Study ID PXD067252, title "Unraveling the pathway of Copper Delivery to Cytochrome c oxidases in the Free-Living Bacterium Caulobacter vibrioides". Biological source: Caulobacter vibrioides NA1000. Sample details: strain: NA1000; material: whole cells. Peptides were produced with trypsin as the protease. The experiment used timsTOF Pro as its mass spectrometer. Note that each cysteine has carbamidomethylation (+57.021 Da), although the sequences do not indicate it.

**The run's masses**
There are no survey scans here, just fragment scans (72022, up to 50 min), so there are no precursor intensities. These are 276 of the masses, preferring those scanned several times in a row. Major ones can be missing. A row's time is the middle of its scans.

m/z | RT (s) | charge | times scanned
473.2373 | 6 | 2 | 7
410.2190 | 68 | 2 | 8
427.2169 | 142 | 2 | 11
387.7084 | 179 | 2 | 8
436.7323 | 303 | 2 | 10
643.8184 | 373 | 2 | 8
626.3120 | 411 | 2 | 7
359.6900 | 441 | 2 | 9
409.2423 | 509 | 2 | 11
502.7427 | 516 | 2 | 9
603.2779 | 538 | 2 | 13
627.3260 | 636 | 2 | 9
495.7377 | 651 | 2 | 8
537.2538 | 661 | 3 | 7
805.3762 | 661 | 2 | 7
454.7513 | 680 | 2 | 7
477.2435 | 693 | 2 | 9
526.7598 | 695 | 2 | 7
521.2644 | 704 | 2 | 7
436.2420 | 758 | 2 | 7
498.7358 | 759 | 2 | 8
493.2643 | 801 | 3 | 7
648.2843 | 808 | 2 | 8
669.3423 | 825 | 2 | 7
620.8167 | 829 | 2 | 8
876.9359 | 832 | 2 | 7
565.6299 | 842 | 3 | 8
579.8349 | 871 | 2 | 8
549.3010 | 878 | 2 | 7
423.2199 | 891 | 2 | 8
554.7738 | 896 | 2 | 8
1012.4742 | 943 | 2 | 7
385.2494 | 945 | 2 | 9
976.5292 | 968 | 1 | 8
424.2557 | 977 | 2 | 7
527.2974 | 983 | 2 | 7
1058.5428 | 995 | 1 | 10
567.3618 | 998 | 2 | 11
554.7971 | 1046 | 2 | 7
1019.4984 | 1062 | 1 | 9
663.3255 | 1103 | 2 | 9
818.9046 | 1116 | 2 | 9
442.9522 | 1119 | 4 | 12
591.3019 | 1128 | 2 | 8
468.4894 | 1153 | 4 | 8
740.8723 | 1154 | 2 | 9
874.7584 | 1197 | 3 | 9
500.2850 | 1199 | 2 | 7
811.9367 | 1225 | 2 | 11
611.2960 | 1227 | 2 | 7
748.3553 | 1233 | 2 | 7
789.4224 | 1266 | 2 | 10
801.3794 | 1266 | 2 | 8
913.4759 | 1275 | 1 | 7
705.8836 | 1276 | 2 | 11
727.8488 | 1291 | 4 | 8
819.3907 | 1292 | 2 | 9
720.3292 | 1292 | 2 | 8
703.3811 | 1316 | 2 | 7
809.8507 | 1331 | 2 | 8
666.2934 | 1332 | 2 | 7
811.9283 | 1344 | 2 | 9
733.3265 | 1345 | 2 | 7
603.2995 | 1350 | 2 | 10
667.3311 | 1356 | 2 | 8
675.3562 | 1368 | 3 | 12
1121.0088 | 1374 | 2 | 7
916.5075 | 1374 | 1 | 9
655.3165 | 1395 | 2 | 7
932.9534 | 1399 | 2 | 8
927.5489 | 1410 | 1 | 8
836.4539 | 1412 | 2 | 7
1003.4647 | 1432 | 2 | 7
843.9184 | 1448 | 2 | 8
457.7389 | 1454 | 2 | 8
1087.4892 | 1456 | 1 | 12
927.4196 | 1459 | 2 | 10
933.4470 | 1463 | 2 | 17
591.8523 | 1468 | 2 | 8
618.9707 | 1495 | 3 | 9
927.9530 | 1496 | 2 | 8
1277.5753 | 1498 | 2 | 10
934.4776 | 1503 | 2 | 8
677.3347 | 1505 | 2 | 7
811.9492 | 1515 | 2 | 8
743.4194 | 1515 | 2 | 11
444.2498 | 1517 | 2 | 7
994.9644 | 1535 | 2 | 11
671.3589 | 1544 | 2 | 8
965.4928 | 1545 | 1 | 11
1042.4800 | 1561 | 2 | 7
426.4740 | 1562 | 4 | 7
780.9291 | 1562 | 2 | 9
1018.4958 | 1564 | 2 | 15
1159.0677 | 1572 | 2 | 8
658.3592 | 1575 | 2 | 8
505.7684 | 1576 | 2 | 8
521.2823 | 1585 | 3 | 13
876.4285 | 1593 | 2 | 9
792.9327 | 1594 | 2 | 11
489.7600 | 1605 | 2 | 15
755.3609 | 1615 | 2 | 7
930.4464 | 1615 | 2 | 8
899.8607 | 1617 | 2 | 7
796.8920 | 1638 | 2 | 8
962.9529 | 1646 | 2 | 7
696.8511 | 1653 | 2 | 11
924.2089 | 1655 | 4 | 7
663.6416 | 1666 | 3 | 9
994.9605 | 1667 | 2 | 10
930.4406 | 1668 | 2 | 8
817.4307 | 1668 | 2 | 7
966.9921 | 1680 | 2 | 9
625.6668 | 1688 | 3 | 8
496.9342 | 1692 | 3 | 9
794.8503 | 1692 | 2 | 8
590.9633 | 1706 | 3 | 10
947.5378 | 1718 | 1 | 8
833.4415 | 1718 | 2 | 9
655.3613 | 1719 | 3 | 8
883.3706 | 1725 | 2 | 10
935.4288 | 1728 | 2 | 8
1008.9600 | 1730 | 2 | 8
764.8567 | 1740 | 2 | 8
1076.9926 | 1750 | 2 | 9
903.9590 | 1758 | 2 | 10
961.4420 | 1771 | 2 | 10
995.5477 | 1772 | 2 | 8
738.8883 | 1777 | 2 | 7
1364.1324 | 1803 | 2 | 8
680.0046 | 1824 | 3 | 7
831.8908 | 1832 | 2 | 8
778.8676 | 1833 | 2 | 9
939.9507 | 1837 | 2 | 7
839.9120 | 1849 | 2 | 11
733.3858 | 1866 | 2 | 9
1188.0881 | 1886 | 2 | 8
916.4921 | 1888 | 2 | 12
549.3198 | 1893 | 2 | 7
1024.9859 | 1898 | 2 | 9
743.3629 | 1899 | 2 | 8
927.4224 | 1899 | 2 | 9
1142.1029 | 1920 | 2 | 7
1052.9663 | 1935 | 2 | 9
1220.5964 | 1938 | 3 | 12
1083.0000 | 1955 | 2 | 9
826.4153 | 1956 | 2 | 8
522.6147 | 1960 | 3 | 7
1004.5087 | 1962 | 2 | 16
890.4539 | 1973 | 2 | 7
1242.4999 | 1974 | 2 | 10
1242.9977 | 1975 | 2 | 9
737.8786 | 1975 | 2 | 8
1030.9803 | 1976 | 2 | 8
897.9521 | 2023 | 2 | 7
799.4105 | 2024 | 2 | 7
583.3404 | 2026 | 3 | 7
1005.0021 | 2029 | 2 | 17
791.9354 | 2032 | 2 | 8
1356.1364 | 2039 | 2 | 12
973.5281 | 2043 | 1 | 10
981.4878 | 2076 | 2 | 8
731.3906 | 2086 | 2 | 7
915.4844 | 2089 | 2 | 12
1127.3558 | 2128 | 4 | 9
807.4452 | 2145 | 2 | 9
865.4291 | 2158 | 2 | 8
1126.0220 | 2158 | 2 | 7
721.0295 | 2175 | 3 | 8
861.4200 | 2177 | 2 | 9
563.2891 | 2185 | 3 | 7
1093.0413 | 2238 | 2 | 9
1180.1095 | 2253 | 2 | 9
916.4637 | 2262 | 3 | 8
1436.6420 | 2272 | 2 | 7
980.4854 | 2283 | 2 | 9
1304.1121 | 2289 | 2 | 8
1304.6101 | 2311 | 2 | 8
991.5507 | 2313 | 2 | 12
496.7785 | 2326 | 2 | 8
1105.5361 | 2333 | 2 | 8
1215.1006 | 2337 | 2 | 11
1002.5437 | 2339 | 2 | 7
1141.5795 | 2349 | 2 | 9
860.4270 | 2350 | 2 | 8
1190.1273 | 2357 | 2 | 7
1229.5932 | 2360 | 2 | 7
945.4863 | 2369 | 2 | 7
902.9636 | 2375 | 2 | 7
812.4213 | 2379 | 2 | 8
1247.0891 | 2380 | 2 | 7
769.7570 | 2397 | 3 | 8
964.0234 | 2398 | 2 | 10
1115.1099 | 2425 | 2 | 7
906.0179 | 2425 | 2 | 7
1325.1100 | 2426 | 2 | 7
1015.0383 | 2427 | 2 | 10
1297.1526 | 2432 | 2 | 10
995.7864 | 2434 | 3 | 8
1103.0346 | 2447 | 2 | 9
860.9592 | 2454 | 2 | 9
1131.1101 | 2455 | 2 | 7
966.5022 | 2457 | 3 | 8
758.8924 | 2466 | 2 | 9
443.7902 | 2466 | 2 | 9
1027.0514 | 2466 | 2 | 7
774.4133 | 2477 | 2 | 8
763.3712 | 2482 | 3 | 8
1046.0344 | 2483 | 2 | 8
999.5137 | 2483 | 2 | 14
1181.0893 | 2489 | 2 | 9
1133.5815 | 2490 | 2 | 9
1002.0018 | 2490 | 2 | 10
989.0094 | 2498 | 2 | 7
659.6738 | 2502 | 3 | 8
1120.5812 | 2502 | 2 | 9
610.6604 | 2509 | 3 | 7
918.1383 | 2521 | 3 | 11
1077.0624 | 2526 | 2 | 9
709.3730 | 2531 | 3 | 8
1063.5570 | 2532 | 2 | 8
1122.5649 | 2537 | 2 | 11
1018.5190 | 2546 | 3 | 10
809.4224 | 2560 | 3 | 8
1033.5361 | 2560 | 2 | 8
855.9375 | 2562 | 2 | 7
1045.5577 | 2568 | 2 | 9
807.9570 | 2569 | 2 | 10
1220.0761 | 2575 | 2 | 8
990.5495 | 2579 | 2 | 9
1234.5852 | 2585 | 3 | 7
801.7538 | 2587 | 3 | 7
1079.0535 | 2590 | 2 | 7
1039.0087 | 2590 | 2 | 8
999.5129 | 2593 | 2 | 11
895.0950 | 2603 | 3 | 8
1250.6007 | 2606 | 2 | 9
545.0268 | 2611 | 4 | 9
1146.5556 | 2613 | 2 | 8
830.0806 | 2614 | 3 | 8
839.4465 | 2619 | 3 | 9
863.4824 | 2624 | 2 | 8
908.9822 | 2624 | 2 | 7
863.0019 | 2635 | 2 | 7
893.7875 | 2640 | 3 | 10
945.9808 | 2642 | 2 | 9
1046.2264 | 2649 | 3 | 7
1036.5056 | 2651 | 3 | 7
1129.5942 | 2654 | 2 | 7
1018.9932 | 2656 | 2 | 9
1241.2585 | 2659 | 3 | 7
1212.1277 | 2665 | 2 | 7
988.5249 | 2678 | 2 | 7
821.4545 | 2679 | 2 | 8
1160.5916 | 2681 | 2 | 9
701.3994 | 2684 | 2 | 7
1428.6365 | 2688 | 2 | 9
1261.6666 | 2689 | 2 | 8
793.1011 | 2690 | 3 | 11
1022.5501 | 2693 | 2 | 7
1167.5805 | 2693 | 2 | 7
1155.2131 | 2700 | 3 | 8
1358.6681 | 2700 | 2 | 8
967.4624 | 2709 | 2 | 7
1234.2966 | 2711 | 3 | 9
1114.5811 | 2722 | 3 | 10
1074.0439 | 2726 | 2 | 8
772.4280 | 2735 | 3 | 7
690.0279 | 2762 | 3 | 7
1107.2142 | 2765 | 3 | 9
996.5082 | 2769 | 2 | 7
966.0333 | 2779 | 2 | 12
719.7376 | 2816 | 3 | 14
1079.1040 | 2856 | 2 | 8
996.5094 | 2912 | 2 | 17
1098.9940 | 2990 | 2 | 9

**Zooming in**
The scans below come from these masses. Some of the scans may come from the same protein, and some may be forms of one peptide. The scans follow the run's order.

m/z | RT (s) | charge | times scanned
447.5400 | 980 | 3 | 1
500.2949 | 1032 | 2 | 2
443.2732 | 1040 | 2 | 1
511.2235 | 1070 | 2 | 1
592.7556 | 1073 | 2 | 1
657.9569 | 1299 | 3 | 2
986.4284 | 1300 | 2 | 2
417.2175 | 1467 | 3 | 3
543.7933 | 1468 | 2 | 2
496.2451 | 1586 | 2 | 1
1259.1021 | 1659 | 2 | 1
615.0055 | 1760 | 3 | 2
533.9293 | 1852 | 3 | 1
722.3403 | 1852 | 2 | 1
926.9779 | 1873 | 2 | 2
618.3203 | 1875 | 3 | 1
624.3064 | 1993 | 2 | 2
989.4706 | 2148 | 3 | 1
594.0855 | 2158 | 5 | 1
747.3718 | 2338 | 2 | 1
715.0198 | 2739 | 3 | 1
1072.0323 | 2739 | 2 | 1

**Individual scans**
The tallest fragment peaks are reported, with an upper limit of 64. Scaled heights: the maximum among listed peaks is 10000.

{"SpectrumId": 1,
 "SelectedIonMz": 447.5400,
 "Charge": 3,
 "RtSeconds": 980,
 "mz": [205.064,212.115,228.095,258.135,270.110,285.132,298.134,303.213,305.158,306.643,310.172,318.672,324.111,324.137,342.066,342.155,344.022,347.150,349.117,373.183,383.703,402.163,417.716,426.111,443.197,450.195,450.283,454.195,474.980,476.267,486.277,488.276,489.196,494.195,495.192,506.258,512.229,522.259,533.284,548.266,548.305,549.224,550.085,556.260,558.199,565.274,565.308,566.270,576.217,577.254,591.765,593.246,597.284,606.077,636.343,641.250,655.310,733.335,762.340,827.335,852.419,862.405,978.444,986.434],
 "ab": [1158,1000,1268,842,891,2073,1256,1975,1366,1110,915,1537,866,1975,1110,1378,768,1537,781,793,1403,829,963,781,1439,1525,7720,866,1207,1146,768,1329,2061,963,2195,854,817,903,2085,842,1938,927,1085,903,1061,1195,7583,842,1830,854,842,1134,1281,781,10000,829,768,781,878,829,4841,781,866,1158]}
Candidates:
1. FHGM[Oxidation]SEADFKR [confident, 99%]
Assigned peaks:
303.213 → y2 +KR
450.283 → y3 +F
565.308 → y4 +D
636.343 → y5 +A
318.672 → y5++
852.419 → y7 +SE
597.284 → y10++ +HGM[Oxidation]
285.132 → b2 +FH
342.155 → b3 +G
489.196 → b4 +M[Oxidation]
576.217 → b5 +S
417.716 → y7-H2O++
565.274 → y10-CH4SO++
827.335 → b8-CH4SO
205.064 → internal-GM[Oxidation]

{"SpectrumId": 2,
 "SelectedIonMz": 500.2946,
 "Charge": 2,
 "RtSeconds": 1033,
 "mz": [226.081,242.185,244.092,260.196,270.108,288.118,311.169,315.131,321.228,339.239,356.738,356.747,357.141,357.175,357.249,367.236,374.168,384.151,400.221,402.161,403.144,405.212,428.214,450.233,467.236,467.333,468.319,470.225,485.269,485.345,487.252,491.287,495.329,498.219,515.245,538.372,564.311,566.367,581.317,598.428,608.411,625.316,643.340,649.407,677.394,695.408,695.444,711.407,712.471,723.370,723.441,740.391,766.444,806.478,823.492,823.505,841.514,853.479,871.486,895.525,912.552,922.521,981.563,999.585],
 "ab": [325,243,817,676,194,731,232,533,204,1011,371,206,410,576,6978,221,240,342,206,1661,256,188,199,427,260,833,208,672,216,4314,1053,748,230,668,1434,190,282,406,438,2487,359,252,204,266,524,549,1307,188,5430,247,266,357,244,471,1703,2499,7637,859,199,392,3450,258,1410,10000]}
Candidates:
1. SAENIKPLK [confident, 99%]
Assigned peaks:
260.196 → y2 +LK
357.249 → y3 +P
485.345 → y4 +K
598.428 → y5 +I
712.471 → y6 +N
356.738 → y6++
841.514 → y7 +E
912.552 → y8 +A
288.118 → b3 +SAE
402.161 → b4 +N
515.245 → b5 +I
643.340 → b6 +K
740.391 → b7 +P
853.479 → b8 +L
242.185 → y2-H2O
339.239 → y3-H2O
467.333 → y4-H2O
468.319 → y4-NH3
695.444 → y6-NH3
823.505 → y7-H2O
895.525 → y8-NH3
270.108 → b3-H2O
384.151 → b4-H2O
498.219 → b5-NH3
723.370 → b7-NH3
374.168 → a4
487.252 → a5
491.287 → parent-H2O++
999.585 → parent
226.081 → internal-EN-H2O
244.092 → internal-EN
315.131 → internal-AEN
357.175 → internal-ENI
428.214 → internal-AENI
485.269 → internal-ENIK

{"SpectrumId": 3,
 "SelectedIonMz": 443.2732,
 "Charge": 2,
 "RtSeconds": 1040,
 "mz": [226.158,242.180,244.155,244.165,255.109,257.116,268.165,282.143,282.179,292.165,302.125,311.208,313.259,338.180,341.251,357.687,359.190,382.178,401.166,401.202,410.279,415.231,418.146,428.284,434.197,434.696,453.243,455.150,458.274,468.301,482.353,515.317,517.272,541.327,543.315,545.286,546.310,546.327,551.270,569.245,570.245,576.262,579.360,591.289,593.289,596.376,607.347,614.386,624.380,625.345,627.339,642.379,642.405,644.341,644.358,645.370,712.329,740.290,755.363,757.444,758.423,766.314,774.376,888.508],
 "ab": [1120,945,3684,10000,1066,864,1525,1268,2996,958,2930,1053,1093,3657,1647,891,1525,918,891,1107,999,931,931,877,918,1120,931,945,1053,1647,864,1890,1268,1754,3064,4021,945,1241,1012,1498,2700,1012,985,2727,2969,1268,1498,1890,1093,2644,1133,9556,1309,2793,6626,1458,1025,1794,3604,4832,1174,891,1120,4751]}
Candidates:
1. KIVSVDPK [confident, 99%]
Assigned peaks:
244.165 → y2 +PK
359.190 → y3 +D
545.286 → y5 +SV
644.358 → y6 +V
757.444 → y7 +I
341.251 → b3 +KIV
428.284 → b4 +S
642.379 → b6 +VD
627.339 → y6-NH3
410.279 → b4-H2O
625.345 → b6-NH3
313.259 → a3
614.386 → a6
401.202 → internal-VSVD

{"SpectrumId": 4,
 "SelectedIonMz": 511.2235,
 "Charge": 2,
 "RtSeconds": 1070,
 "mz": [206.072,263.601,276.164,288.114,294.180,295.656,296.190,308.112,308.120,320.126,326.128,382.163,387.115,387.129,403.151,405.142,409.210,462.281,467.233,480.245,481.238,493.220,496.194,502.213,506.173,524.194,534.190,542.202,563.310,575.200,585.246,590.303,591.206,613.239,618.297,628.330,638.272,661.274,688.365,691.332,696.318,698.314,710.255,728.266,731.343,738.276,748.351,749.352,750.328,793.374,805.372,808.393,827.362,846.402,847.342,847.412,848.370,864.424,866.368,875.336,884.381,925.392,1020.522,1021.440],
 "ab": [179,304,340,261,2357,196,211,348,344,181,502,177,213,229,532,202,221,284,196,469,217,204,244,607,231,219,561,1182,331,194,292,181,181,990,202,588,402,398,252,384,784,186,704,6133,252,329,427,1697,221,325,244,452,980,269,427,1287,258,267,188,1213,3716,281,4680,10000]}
Candidates:
1. HGMSEADFK [confident, 99%]
Assigned peaks:
294.180 → y2 +FK
409.210 → y3 +D
480.245 → y4 +A
696.318 → y6 +SE
827.362 → y7 +M
884.381 → y8 +G
326.128 → b3 +HGM
542.202 → b5 +SE
613.239 → b6 +A
728.266 → b7 +D
875.336 → b8 +F
866.368 → y8-H2O
308.120 → b3-H2O
524.194 → b5-H2O
710.255 → b7-H2O
585.246 → a6
847.342 → a8
502.213 → parent-H2O++
1021.440 → parent
405.142 → internal-GMSE

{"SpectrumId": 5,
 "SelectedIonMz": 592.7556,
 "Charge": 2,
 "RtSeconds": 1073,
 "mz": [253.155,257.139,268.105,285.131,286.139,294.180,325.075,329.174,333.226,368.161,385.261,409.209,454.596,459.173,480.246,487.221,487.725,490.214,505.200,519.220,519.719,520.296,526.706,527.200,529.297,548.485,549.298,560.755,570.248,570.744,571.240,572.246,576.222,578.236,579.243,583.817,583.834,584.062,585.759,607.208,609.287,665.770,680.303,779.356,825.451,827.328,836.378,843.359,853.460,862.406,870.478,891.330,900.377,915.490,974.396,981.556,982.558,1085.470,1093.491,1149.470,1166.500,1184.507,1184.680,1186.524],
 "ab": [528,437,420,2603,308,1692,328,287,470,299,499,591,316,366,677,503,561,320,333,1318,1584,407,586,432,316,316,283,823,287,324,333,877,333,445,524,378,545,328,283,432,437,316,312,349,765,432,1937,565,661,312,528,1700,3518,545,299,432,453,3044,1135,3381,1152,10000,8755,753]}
Against scan 1, this peptide measures about 156.10 Da lighter. The peaks in common include scan 1's b2 and b5. Moved by the same mass: that scan's y3 to 294.180 (y2 here), y4 to 409.209 (y3 here), y5 to 480.246 (y4 here).
Candidates:
1. FHGM[Oxidation]SEADFK [confident, 99%]
Assigned peaks:
294.180 → y2 +FK
409.209 → y3 +D
480.246 → y4 +A
609.287 → y5 +E
843.359 → y7 +M[Oxidation]S
900.377 → y8 +G
519.220 → y9++ +H
285.131 → b2 +FH
576.222 → b5 +GM[Oxidation]S
891.330 → b8 +EAD
779.356 → y7-CH4SO
836.378 → y8-CH4SO
487.221 → y9-CH4SO++
827.328 → b8-CH4SO
974.396 → b9-CH4SO
257.139 → a2
560.755 → parent-CH4SO++
1184.507 → parent
487.725 → y9-CH4SO++ iso1
519.719 → y9++ iso1

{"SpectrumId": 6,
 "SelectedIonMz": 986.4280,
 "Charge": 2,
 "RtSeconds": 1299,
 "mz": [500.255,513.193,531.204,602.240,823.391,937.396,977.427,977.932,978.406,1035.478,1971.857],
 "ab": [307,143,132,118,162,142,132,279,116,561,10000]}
Candidates:
1. ASNEEATYAPDWHHSTR [probable, 90%]
Assigned peaks:
500.255 → y4
823.391 → y6 +WH
1035.478 → y8 +PD
531.204 → b5
602.240 → b6 +A
937.396 → b9 +TYA
513.193 → b5-H2O
977.427 → parent-H2O++
977.932 → parent-NH3++
1971.857 → parent

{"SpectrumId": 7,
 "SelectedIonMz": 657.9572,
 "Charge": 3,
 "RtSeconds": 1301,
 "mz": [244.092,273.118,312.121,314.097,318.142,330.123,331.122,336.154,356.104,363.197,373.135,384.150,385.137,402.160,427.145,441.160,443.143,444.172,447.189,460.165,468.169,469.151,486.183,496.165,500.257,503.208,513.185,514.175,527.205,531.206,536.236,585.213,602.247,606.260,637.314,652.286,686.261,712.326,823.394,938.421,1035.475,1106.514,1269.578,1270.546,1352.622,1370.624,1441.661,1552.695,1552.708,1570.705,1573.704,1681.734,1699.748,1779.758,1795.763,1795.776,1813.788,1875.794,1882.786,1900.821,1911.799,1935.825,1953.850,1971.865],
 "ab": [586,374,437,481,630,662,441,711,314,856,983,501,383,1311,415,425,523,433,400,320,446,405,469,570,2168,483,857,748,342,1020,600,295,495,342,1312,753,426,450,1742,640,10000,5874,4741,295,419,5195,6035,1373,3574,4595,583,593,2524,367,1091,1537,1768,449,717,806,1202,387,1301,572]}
Same neutral mass as scan 6, at another charge and at about the same time. Shared peaks include scan 6's b5, b6, y4, y6 and y8.
Candidates:
1. ASNEEATYAPDWHHSTR [confident, 99%]
Assigned peaks:
363.197 → y3 +STR
500.257 → y4 +H
637.314 → y5 +H
823.394 → y6 +W
938.421 → y7 +D
1035.475 → y8 +P
1106.514 → y9 +A
1269.578 → y10 +Y
1370.624 → y11 +T
1441.661 → y12 +A
1570.705 → y13 +E
1699.748 → y14 +E
1813.788 → y15 +N
1900.821 → y16 +S
273.118 → b3 +ASN
402.160 → b4 +E
531.206 → b5 +E
602.247 → b6 +A
1352.622 → y11-H2O
712.326 → y12-H2O++
1552.695 → y13-H2O
1681.734 → y14-H2O
1795.776 → y15-H2O
384.150 → b4-H2O
385.137 → b4-NH3
514.175 → b5-NH3
585.213 → b6-NH3
686.261 → b7-NH3
503.208 → a5
652.286 → parent-NH3+++
1971.865 → parent
244.092 → internal-NE
318.142 → internal-ATY-H2O
331.122 → internal-SNE
336.154 → internal-ATY
373.135 → internal-NEE
444.172 → internal-NEEA
447.189 → internal-YAPD
460.165 → internal-SNEE

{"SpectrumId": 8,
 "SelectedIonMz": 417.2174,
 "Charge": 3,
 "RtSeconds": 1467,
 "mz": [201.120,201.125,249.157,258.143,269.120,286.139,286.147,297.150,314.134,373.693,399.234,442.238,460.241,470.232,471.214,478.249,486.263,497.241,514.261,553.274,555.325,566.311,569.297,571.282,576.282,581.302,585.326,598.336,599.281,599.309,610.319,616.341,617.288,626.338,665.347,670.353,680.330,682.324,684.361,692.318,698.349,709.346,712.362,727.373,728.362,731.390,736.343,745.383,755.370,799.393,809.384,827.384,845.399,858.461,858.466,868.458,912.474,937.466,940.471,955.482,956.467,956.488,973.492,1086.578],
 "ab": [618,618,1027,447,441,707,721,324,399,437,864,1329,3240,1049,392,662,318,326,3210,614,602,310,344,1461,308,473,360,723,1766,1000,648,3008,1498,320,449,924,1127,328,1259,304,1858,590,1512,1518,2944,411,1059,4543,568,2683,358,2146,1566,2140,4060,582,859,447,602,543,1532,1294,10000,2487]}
Candidates:
1. YLDLERPSEK [confident, 99%]
Assigned peaks:
460.241 → y4
616.341 → y5 +R
745.383 → y6 +E
858.466 → y7 +L
973.492 → y8 +D
1086.578 → y9 +L
258.143 → y2-H2O
598.336 → y5-H2O
599.309 → y5-NH3
727.373 → y6-H2O
728.362 → y6-NH3
955.482 → y8-H2O
956.467 → y8-NH3
478.249 → y8-H2O++
956.488 → b8-H2O
249.157 → a2
314.134 → internal-PSE
399.234 → internal-LER
470.232 → internal-ERPS
514.261 → internal-DLER

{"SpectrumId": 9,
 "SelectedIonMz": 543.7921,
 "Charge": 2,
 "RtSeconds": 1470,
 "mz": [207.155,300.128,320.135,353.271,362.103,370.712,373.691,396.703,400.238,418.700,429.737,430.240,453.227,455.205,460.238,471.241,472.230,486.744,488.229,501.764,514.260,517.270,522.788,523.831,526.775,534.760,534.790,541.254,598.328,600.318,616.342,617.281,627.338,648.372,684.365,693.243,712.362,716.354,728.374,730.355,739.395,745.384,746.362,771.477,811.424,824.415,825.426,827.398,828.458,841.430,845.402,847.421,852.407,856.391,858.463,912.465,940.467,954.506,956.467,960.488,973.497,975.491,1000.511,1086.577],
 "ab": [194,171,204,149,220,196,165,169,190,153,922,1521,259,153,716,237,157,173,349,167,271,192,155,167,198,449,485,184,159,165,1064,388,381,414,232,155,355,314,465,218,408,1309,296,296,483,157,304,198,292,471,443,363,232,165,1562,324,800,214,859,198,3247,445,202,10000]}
Relative to scan 8, this peptide measures about 163.06 Da lighter. Shared peaks include that scan's y4, y5, y6, y7 and y8.
Candidates:
1. LDLERPSEK [confident, 99%]
Assigned peaks:
460.238 → y4
616.342 → y5 +R
745.384 → y6 +E
858.463 → y7 +L
429.737 → y7++
973.497 → y8 +D
471.241 → b4
627.338 → b5 +R
811.424 → b7 +PS
940.467 → b8 +E
598.328 → y5-H2O
841.430 → y7-NH3
956.467 → y8-NH3
453.227 → b4-H2O
534.790 → parent-H2O++
1086.577 → parent
514.260 → internal-DLER

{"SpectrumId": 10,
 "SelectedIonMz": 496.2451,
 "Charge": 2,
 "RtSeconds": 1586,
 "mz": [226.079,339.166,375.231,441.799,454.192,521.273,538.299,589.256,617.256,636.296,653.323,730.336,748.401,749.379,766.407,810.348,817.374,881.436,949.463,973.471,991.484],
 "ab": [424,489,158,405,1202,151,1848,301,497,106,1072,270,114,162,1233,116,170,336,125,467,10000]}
Candidates:
1. QD[Dehydrated]IDYLSR [likely, 70%]
Assigned peaks:
375.231 → y3 +LSR
538.299 → y4 +Y
653.323 → y5 +D
766.407 → y6 +I
226.079 → b2 +QD[Dehydrated]
339.166 → b3 +I
454.192 → b4 +D
617.256 → b5 +Y
730.336 → b6 +L
817.374 → b7 +S
521.273 → y4-NH3
636.296 → y5-NH3
748.401 → y6-H2O
749.379 → y6-NH3
589.256 → a5
991.484 → parent

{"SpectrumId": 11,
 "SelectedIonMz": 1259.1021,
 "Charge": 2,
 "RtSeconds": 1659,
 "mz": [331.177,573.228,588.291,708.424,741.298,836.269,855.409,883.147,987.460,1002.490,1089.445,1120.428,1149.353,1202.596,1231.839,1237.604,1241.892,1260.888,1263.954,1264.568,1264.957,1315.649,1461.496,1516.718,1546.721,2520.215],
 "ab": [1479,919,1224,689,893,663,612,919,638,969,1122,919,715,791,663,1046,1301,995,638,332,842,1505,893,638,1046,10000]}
Candidates: no confident match

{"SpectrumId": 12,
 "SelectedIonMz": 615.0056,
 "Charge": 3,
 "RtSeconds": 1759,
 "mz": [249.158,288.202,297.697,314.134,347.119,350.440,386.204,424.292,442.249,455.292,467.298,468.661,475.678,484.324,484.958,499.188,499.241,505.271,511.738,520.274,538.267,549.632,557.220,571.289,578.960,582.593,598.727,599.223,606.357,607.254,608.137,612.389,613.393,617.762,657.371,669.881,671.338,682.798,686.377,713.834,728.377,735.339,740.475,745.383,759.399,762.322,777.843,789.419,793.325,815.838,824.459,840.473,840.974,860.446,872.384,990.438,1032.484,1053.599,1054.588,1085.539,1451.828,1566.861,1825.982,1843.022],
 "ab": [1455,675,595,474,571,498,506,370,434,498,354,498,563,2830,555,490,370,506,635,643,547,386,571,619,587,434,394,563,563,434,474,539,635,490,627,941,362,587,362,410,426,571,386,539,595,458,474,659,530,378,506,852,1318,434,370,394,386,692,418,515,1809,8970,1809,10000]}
Relative to scan 8, the neutral mass is about 593.36 Da heavier. Moved by the same mass: scan 8's y4 to 1053.599 (y9 here), y7 to 1451.828 (y12 here), y8 to 1566.861 (y13 here).
Candidates:
1. YLDLERPSEKQPVLR [confident, 99%]
Assigned peaks:
288.202 → y2 +LR
484.324 → y4 +PV
612.389 → y5 +Q
740.475 → y6 +K
1053.599 → y9 +PSE
669.881 → y11++ +ER
1451.828 → y12 +L
1566.861 → y13 +D
840.473 → y14++ +L
505.271 → b4
467.298 → y4-NH3
1085.539 → b9-H2O
671.338 → b11-H2O++
249.158 → a2
314.134 → internal-PSE
386.204 → internal-EKQ
840.974 → y14++ iso1

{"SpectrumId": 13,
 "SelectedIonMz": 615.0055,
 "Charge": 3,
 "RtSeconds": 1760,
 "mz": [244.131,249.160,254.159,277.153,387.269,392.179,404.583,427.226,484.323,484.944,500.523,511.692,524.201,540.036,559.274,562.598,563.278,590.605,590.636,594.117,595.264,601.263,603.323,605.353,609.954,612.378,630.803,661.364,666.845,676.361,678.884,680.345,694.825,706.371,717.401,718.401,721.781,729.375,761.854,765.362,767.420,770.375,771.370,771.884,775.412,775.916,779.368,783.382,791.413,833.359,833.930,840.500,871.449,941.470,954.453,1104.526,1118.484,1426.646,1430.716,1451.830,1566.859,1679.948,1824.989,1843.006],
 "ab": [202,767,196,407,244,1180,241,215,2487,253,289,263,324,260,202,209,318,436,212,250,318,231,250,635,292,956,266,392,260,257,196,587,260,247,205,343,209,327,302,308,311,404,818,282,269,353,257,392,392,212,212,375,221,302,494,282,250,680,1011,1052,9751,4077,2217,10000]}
The same precursor as scan 12 and at about the same time. Recurring here: scan 12's y4, y5, y12 and y13.
Candidates:
1. YLDLERPSEKQPVLR [confident, 99%]
Assigned peaks:
387.269 → y3 +VLR
484.323 → y4 +P
612.378 → y5 +Q
605.353 → y10++
1451.830 → y12 +LE
1566.859 → y13 +D
1679.948 → y14 +L
277.153 → b2 +YL
392.179 → b3 +D
680.345 → b11++
661.364 → y11-NH3++
775.412 → y13-NH3++
249.160 → a2
1843.006 → parent
254.159 → internal-RP
775.916 → y13-NH3++ iso1

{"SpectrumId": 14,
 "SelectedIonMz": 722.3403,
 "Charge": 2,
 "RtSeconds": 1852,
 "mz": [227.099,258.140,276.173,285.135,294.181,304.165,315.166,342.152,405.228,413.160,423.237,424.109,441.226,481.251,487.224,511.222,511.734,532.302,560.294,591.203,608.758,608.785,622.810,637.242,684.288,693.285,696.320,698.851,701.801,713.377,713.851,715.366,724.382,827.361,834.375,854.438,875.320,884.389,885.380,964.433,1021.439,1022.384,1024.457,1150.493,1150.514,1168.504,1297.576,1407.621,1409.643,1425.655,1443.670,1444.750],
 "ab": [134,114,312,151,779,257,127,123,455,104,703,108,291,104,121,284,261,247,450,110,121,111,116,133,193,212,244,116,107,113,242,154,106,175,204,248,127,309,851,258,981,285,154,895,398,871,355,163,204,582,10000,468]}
Relative to scan 4, this peptide measures about 422.23 Da heavier. The peaks in common include that scan's y2, y6, y7 and y8. Moved by the same mass: that scan's b5 to 964.433 (b8 here), b7 to 1150.493 (b10 here), b8 to 1297.576 (b11 here).
Candidates:
1. FKFHGMSEADFK [confident, 99%]
Assigned peaks:
294.181 → y2 +FK
696.320 → y6
827.361 → y7 +M
884.389 → y8 +G
1021.439 → y9 +H
511.222 → y9++
1168.504 → y10 +F
276.173 → b2 +FK
423.237 → b3 +F
560.294 → b4 +H
964.433 → b8
1150.493 → b10 +AD
1297.576 → b11 +F
405.228 → b3-H2O
532.302 → a4
1443.670 → parent
413.160 → internal-HGMS

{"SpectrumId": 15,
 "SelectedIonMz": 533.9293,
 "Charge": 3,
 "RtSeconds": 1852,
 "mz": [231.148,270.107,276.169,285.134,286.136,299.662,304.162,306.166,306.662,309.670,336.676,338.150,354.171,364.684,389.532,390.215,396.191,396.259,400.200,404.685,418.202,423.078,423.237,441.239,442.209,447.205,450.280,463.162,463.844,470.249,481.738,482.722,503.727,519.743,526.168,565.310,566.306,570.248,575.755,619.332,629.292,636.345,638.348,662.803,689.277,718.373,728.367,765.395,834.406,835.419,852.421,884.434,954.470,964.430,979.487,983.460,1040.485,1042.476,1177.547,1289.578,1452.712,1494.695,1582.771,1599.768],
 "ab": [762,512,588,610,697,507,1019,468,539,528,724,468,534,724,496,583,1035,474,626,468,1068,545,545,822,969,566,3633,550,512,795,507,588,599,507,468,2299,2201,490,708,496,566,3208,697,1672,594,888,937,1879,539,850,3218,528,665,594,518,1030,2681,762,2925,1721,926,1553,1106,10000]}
Compared with scan 14, the neutral mass is about 156.10 Da heavier. Shared peaks include that scan's b2, b3 and b8. Moved by the same mass: that scan's y2 to 450.280 (y3 here), y6 to 852.421 (y7 here), y7 to 983.460 (y8 here), y8 to 1040.485 (y9 here), y9 to 1177.547 (y10 here).
Candidates:
1. FKFHGMSEADFKR [confident, 99%]
Assigned peaks:
450.280 → y3 +FKR
565.310 → y4 +D
636.345 → y5 +A
765.395 → y6 +E
852.421 → y7 +S
983.460 → y8 +M
1040.485 → y9 +G
1177.547 → y10 +H
662.803 → y11++ +F
442.209 → y11+++
1452.712 → y12 +K
276.169 → b2 +FK
423.237 → b3 +F
418.202 → b7++
964.430 → b8 +E
482.722 → b8++
575.755 → b10++ +AD
309.670 → y5-H2O++
834.406 → y7-H2O
1599.768 → parent
285.134 → internal-FH
470.249 → internal-KFHG

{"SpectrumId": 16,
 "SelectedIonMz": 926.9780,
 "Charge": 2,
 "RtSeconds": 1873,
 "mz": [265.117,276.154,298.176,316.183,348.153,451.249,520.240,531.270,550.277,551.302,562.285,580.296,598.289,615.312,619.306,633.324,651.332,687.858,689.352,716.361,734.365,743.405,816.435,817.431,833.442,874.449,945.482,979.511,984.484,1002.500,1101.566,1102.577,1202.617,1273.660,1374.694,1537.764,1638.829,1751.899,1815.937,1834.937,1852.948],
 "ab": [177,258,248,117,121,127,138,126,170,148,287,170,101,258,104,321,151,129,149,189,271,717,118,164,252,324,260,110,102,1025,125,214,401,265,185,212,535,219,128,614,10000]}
Candidates:
1. TLTYTATVGAMPVRDEK [confident, 99%]
Assigned peaks:
276.154 → y2 +EK
743.405 → y6
874.449 → y7 +M
945.482 → y8 +A
1002.500 → y9 +G
1101.566 → y10 +V
1202.617 → y11 +T
1273.660 → y12 +A
1374.694 → y13 +T
687.858 → y13++
1537.764 → y14 +Y
1638.829 → y15 +T
1751.899 → y16 +L
316.183 → b3 +TLT
580.296 → b5 +YT
651.332 → b6 +A
979.511 → b10
984.484 → y9-H2O
298.176 → b3-H2O
562.285 → b5-H2O
633.324 → b6-H2O
734.365 → b7-H2O
833.442 → b8-H2O
1852.948 → parent

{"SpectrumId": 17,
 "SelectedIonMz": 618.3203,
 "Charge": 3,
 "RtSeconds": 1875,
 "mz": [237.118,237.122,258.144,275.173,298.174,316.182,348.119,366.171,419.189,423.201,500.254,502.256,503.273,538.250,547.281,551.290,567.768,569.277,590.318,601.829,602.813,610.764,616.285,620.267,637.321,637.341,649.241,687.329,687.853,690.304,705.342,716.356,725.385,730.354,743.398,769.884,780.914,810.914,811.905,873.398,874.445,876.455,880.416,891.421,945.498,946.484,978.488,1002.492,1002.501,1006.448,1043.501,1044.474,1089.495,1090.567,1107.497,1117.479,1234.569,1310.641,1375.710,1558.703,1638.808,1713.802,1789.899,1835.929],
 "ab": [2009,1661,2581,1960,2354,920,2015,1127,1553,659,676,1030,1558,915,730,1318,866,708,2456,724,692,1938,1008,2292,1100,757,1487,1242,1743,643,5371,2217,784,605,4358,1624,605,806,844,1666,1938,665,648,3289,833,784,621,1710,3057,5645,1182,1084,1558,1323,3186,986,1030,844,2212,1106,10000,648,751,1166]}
The same neutral mass as scan 16, at another charge and at about the same time. The peaks in common include scan 16's b3, y6, y7, y8, y9, y13++ and y15.
Candidates:
1. TLTYTATVGAMPVRDEK [confident, 99%]
Assigned peaks:
547.281 → y4
743.398 → y6 +PV
874.445 → y7 +M
945.498 → y8 +A
1002.501 → y9 +G
551.290 → y10++ +V
637.341 → y12++ +AT
687.853 → y13++ +T
1638.808 → y15 +TY
876.455 → y16++ +L
316.182 → b3 +TLT
258.144 → y2-H2O
725.385 → y6-H2O
810.914 → y15-H2O++
298.174 → b3-H2O

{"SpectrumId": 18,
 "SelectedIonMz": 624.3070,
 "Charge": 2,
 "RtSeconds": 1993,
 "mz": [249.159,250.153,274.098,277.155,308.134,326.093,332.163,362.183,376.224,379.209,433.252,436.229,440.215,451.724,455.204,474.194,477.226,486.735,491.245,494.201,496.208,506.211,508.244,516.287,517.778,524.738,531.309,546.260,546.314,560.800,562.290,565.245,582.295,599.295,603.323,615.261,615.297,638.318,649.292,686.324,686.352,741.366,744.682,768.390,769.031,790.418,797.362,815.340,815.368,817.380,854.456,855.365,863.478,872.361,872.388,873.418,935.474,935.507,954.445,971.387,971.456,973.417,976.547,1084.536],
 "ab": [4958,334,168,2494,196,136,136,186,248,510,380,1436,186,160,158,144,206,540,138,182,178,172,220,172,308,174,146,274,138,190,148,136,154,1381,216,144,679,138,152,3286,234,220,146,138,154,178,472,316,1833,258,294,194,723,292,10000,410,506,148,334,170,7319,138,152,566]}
Candidates:
1. YLVGESYGGFR [confident, 99%]
Assigned peaks:
379.209 → y3 +GFR
436.229 → y4 +G
599.295 → y5 +Y
686.324 → y6 +S
815.368 → y7 +E
872.388 → y8 +G
971.456 → y9 +V
1084.536 → y10 +L
277.155 → b2 +YL
376.224 → b3 +V
562.290 → b5 +GE
362.183 → y3-NH3
797.362 → y7-H2O
855.365 → y8-NH3
477.226 → y9-H2O++
249.159 → a2
615.297 → parent-H2O++

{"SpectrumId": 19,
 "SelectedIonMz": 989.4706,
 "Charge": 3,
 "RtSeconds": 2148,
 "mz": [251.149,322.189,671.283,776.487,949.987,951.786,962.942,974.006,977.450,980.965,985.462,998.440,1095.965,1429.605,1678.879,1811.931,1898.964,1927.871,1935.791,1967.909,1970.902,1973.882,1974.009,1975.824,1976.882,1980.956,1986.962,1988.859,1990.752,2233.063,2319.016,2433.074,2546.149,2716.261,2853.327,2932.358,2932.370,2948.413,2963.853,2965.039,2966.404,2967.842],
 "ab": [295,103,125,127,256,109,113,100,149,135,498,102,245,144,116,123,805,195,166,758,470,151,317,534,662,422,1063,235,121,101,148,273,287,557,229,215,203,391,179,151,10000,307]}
Candidates:
1. LHAVINKPGQFEGFSANYSGDGFSHMR [probable, 90%]
Assigned peaks:
671.283 → y12++
1095.965 → y20++
2319.016 → y21 +K
2433.074 → y22 +N
2546.149 → y23 +I
2716.261 → y25 +AV
2853.327 → y26 +H
251.149 → b2 +LH
322.189 → b3 +A
776.487 → b7
1974.009 → b18
2233.063 → b21 +SGD
1678.879 → b16-H2O
2966.404 → parent

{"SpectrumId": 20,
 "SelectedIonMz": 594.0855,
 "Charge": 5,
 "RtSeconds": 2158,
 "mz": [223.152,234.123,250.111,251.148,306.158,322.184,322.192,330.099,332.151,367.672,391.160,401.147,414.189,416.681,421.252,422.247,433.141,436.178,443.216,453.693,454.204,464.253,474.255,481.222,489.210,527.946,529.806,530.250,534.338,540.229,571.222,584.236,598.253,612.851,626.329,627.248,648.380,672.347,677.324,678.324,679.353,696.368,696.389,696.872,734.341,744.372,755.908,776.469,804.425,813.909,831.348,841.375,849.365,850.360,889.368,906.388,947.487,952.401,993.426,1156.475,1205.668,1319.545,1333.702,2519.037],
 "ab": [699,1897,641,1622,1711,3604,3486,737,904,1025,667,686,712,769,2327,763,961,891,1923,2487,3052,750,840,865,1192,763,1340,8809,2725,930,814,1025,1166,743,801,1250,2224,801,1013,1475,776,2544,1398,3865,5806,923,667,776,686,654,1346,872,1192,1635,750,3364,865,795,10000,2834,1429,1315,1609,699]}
Same neutral mass as scan 19, at another charge and at about the same time. Recurring here: that scan's b2, b3 and b7.
Candidates:
1. LHAVINKPGQFEGFSANYSGDGFSHMR [confident, 99%]
Assigned peaks:
306.158 → y2 +MR
443.216 → y3 +H
530.250 → y4 +S
677.324 → y5 +F
734.341 → y6 +G
367.672 → y6++
849.365 → y7 +D
906.388 → y8 +G
453.693 → y8++
993.426 → y9 +S
1156.475 → y10 +Y
251.148 → b2 +LH
322.184 → b3 +A
421.252 → b4 +V
534.338 → b5 +I
648.380 → b6 +N
776.469 → b7 +K
529.806 → b10++ +PGQ
1205.668 → b11 +F
696.368 → b13++ +EG
831.348 → y7-H2O
416.681 → y7-NH3++
889.368 → y8-NH3
627.248 → y11-NH3++
804.425 → b15-H2O++
223.152 → a2
436.178 → internal-SANY
696.872 → b13++ iso1

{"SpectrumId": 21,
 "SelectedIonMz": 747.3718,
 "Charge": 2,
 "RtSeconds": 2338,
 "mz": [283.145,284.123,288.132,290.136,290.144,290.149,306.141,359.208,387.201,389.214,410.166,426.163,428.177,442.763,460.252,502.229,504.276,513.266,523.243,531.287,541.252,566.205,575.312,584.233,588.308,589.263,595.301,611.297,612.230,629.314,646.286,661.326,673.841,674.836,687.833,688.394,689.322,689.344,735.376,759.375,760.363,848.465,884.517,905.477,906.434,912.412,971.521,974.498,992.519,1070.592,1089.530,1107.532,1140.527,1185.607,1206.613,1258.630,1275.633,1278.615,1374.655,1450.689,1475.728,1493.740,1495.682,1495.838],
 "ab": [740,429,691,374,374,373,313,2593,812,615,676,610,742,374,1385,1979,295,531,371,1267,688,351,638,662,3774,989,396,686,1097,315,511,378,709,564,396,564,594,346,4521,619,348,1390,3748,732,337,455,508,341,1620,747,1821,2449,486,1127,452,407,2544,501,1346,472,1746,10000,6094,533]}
Candidates:
1. FAS[Dehydrated]VDSGLFGAAVDR [likely, 80%]
2. FASVD[Dehydrated]SGLFGAAVDR [unlikely, 5%]
Assigned peaks (best match):
290.144 → y2 +DR
389.214 → y3 +V
460.252 → y4 +A
531.287 → y5 +A
588.308 → y6 +G
735.376 → y7 +F
848.465 → y8 +L
905.477 → y9 +G
992.519 → y10 +S
1107.532 → y11 +D
1206.613 → y12 +V
1275.633 → y13 +S[Dehydrated]
673.841 → y14++ +A
288.132 → b3 +FAS[Dehydrated]
387.201 → b4 +V
502.229 → b5 +D
589.263 → b6 +S
646.286 → b7 +G
759.375 → b8 +L
906.434 → b9 +F
974.498 → y10-H2O
1089.530 → y11-H2O
595.301 → y12-NH3++
629.314 → y13-H2O++
359.208 → a4
1493.740 → parent
284.123 → internal-S[Dehydrated]VD

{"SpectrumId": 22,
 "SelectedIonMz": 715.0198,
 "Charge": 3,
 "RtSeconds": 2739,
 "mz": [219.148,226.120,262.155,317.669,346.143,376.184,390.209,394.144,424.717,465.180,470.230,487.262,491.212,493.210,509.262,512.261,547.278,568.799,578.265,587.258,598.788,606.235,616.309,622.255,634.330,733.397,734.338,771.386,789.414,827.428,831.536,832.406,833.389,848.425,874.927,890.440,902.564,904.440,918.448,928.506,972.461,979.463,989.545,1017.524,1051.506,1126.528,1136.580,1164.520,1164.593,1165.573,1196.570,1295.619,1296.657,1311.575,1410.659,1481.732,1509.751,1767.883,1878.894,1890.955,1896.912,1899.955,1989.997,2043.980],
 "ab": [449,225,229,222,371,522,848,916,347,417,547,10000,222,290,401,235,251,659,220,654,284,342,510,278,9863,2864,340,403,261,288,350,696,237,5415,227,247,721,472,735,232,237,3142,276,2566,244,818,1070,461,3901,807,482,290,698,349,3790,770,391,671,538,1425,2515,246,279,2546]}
Candidates:
1. VFEDDKVLAFMDVFPQSR [confident, 98%]
Assigned peaks:
262.155 → y2 +SR
390.209 → y3 +Q
487.262 → y4 +P
634.330 → y5 +F
317.669 → y5++
733.397 → y6 +V
848.425 → y7 +D
424.717 → y7++
979.463 → y8 +M
1126.528 → y9 +F
1767.883 → y15
1896.912 → y16 +E
2043.980 → y17 +F
376.184 → b3 +VFE
491.212 → b4 +D
606.235 → b5 +D
734.338 → b6 +K
1017.524 → b9 +VLA
509.262 → b9++
1164.593 → b10 +F
1295.619 → b11 +M
1410.659 → b12 +D
470.230 → y4-NH3
1878.894 → y16-H2O
219.148 → a2
226.120 → internal-PQ
346.143 → internal-MDV
394.144 → internal-FMD
465.180 → internal-AFMD
493.210 → internal-FMDV

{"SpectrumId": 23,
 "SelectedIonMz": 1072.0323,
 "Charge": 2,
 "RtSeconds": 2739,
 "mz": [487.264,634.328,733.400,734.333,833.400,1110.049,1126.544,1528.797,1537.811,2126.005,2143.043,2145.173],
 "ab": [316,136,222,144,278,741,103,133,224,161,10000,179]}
The same neutral mass as scan 22, in a different charge state and at about the same time. Recurring here: that scan's b6, y4, y5, y6 and y9.
Candidates:
1. VFEDDKVLAFMDVFPQSR [probable, 90%]
Assigned peaks:
487.264 → y4
634.328 → y5 +F
733.400 → y6 +V
1126.544 → y9 +FMD
1537.811 → y13
734.333 → b6
833.400 → b7 +V
2143.043 → parent

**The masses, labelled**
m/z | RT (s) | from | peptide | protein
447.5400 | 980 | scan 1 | FHGM[Oxidation]SEADFKR | qoxA
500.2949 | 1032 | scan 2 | SAENIKPLK | qoxA
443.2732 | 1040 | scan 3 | KIVSVDPK | Carboxypeptidase S1 (A0A0H3CDB9)
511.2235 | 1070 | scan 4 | HGMSEADFK | qoxA
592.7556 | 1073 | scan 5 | FHGM[Oxidation]SEADFK | qoxA
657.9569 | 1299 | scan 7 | ASNEEATYAPDWHHSTR | qoxA
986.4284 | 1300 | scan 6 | ASNEEATYAPDWHHSTR | qoxA
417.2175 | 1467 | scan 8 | YLDLERPSEK | qoxA
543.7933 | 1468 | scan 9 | LDLERPSEK | qoxA
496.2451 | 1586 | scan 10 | QD[Dehydrated]IDYLSR (uncertain) | Carboxypeptidase S1 (A0A0H3CDB9), if the peptide is right
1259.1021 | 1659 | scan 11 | unassigned | -
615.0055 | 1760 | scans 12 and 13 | YLDLERPSEKQPVLR | qoxA
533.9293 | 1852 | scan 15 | FKFHGMSEADFKR | qoxA
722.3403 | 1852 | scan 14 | FKFHGMSEADFK | qoxA
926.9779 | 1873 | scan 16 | TLTYTATVGAMPVRDEK | Carboxypeptidase S1 (A0A0H3CDB9)
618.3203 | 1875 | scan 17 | TLTYTATVGAMPVRDEK | Carboxypeptidase S1 (A0A0H3CDB9)
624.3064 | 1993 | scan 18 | YLVGESYGGFR | Carboxypeptidase S1 (A0A0H3CDB9)
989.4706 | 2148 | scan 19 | LHAVINKPGQFEGFSANYSGDGFSHMR | qoxA
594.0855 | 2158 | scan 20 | LHAVINKPGQFEGFSANYSGDGFSHMR | qoxA
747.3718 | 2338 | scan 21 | FAS[Dehydrated]VDSGLFGAAVDR (site uncertain) | qoxA
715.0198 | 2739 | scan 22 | VFEDDKVLAFMDVFPQSR | Adenosine 5'-monophosphoramidase (A0A0H3CAT7)
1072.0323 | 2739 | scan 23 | VFEDDKVLAFMDVFPQSR | Adenosine 5'-monophosphoramidase (A0A0H3CAT7)

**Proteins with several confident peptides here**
- Scans 1, 2, 4, 5, 6, 7, 8, 9, 12, 13, 14, 15, 19, 20 and 21: 12 peptides of Ubiquinol oxidase subunit 2 (qoxA, A0A0H3C994). These scans cover residues 75-91, 132-140, 205-244 and 261-290 of its 353 residues.
- Scans 3, 16, 17 and 18: 3 peptides of Carboxypeptidase S1 (CCNA_03531, A0A0H3CDB9). These scans cover residues 66-82, 211-221 and 431-438 of its 504 residues. Scan 10 may belong here too.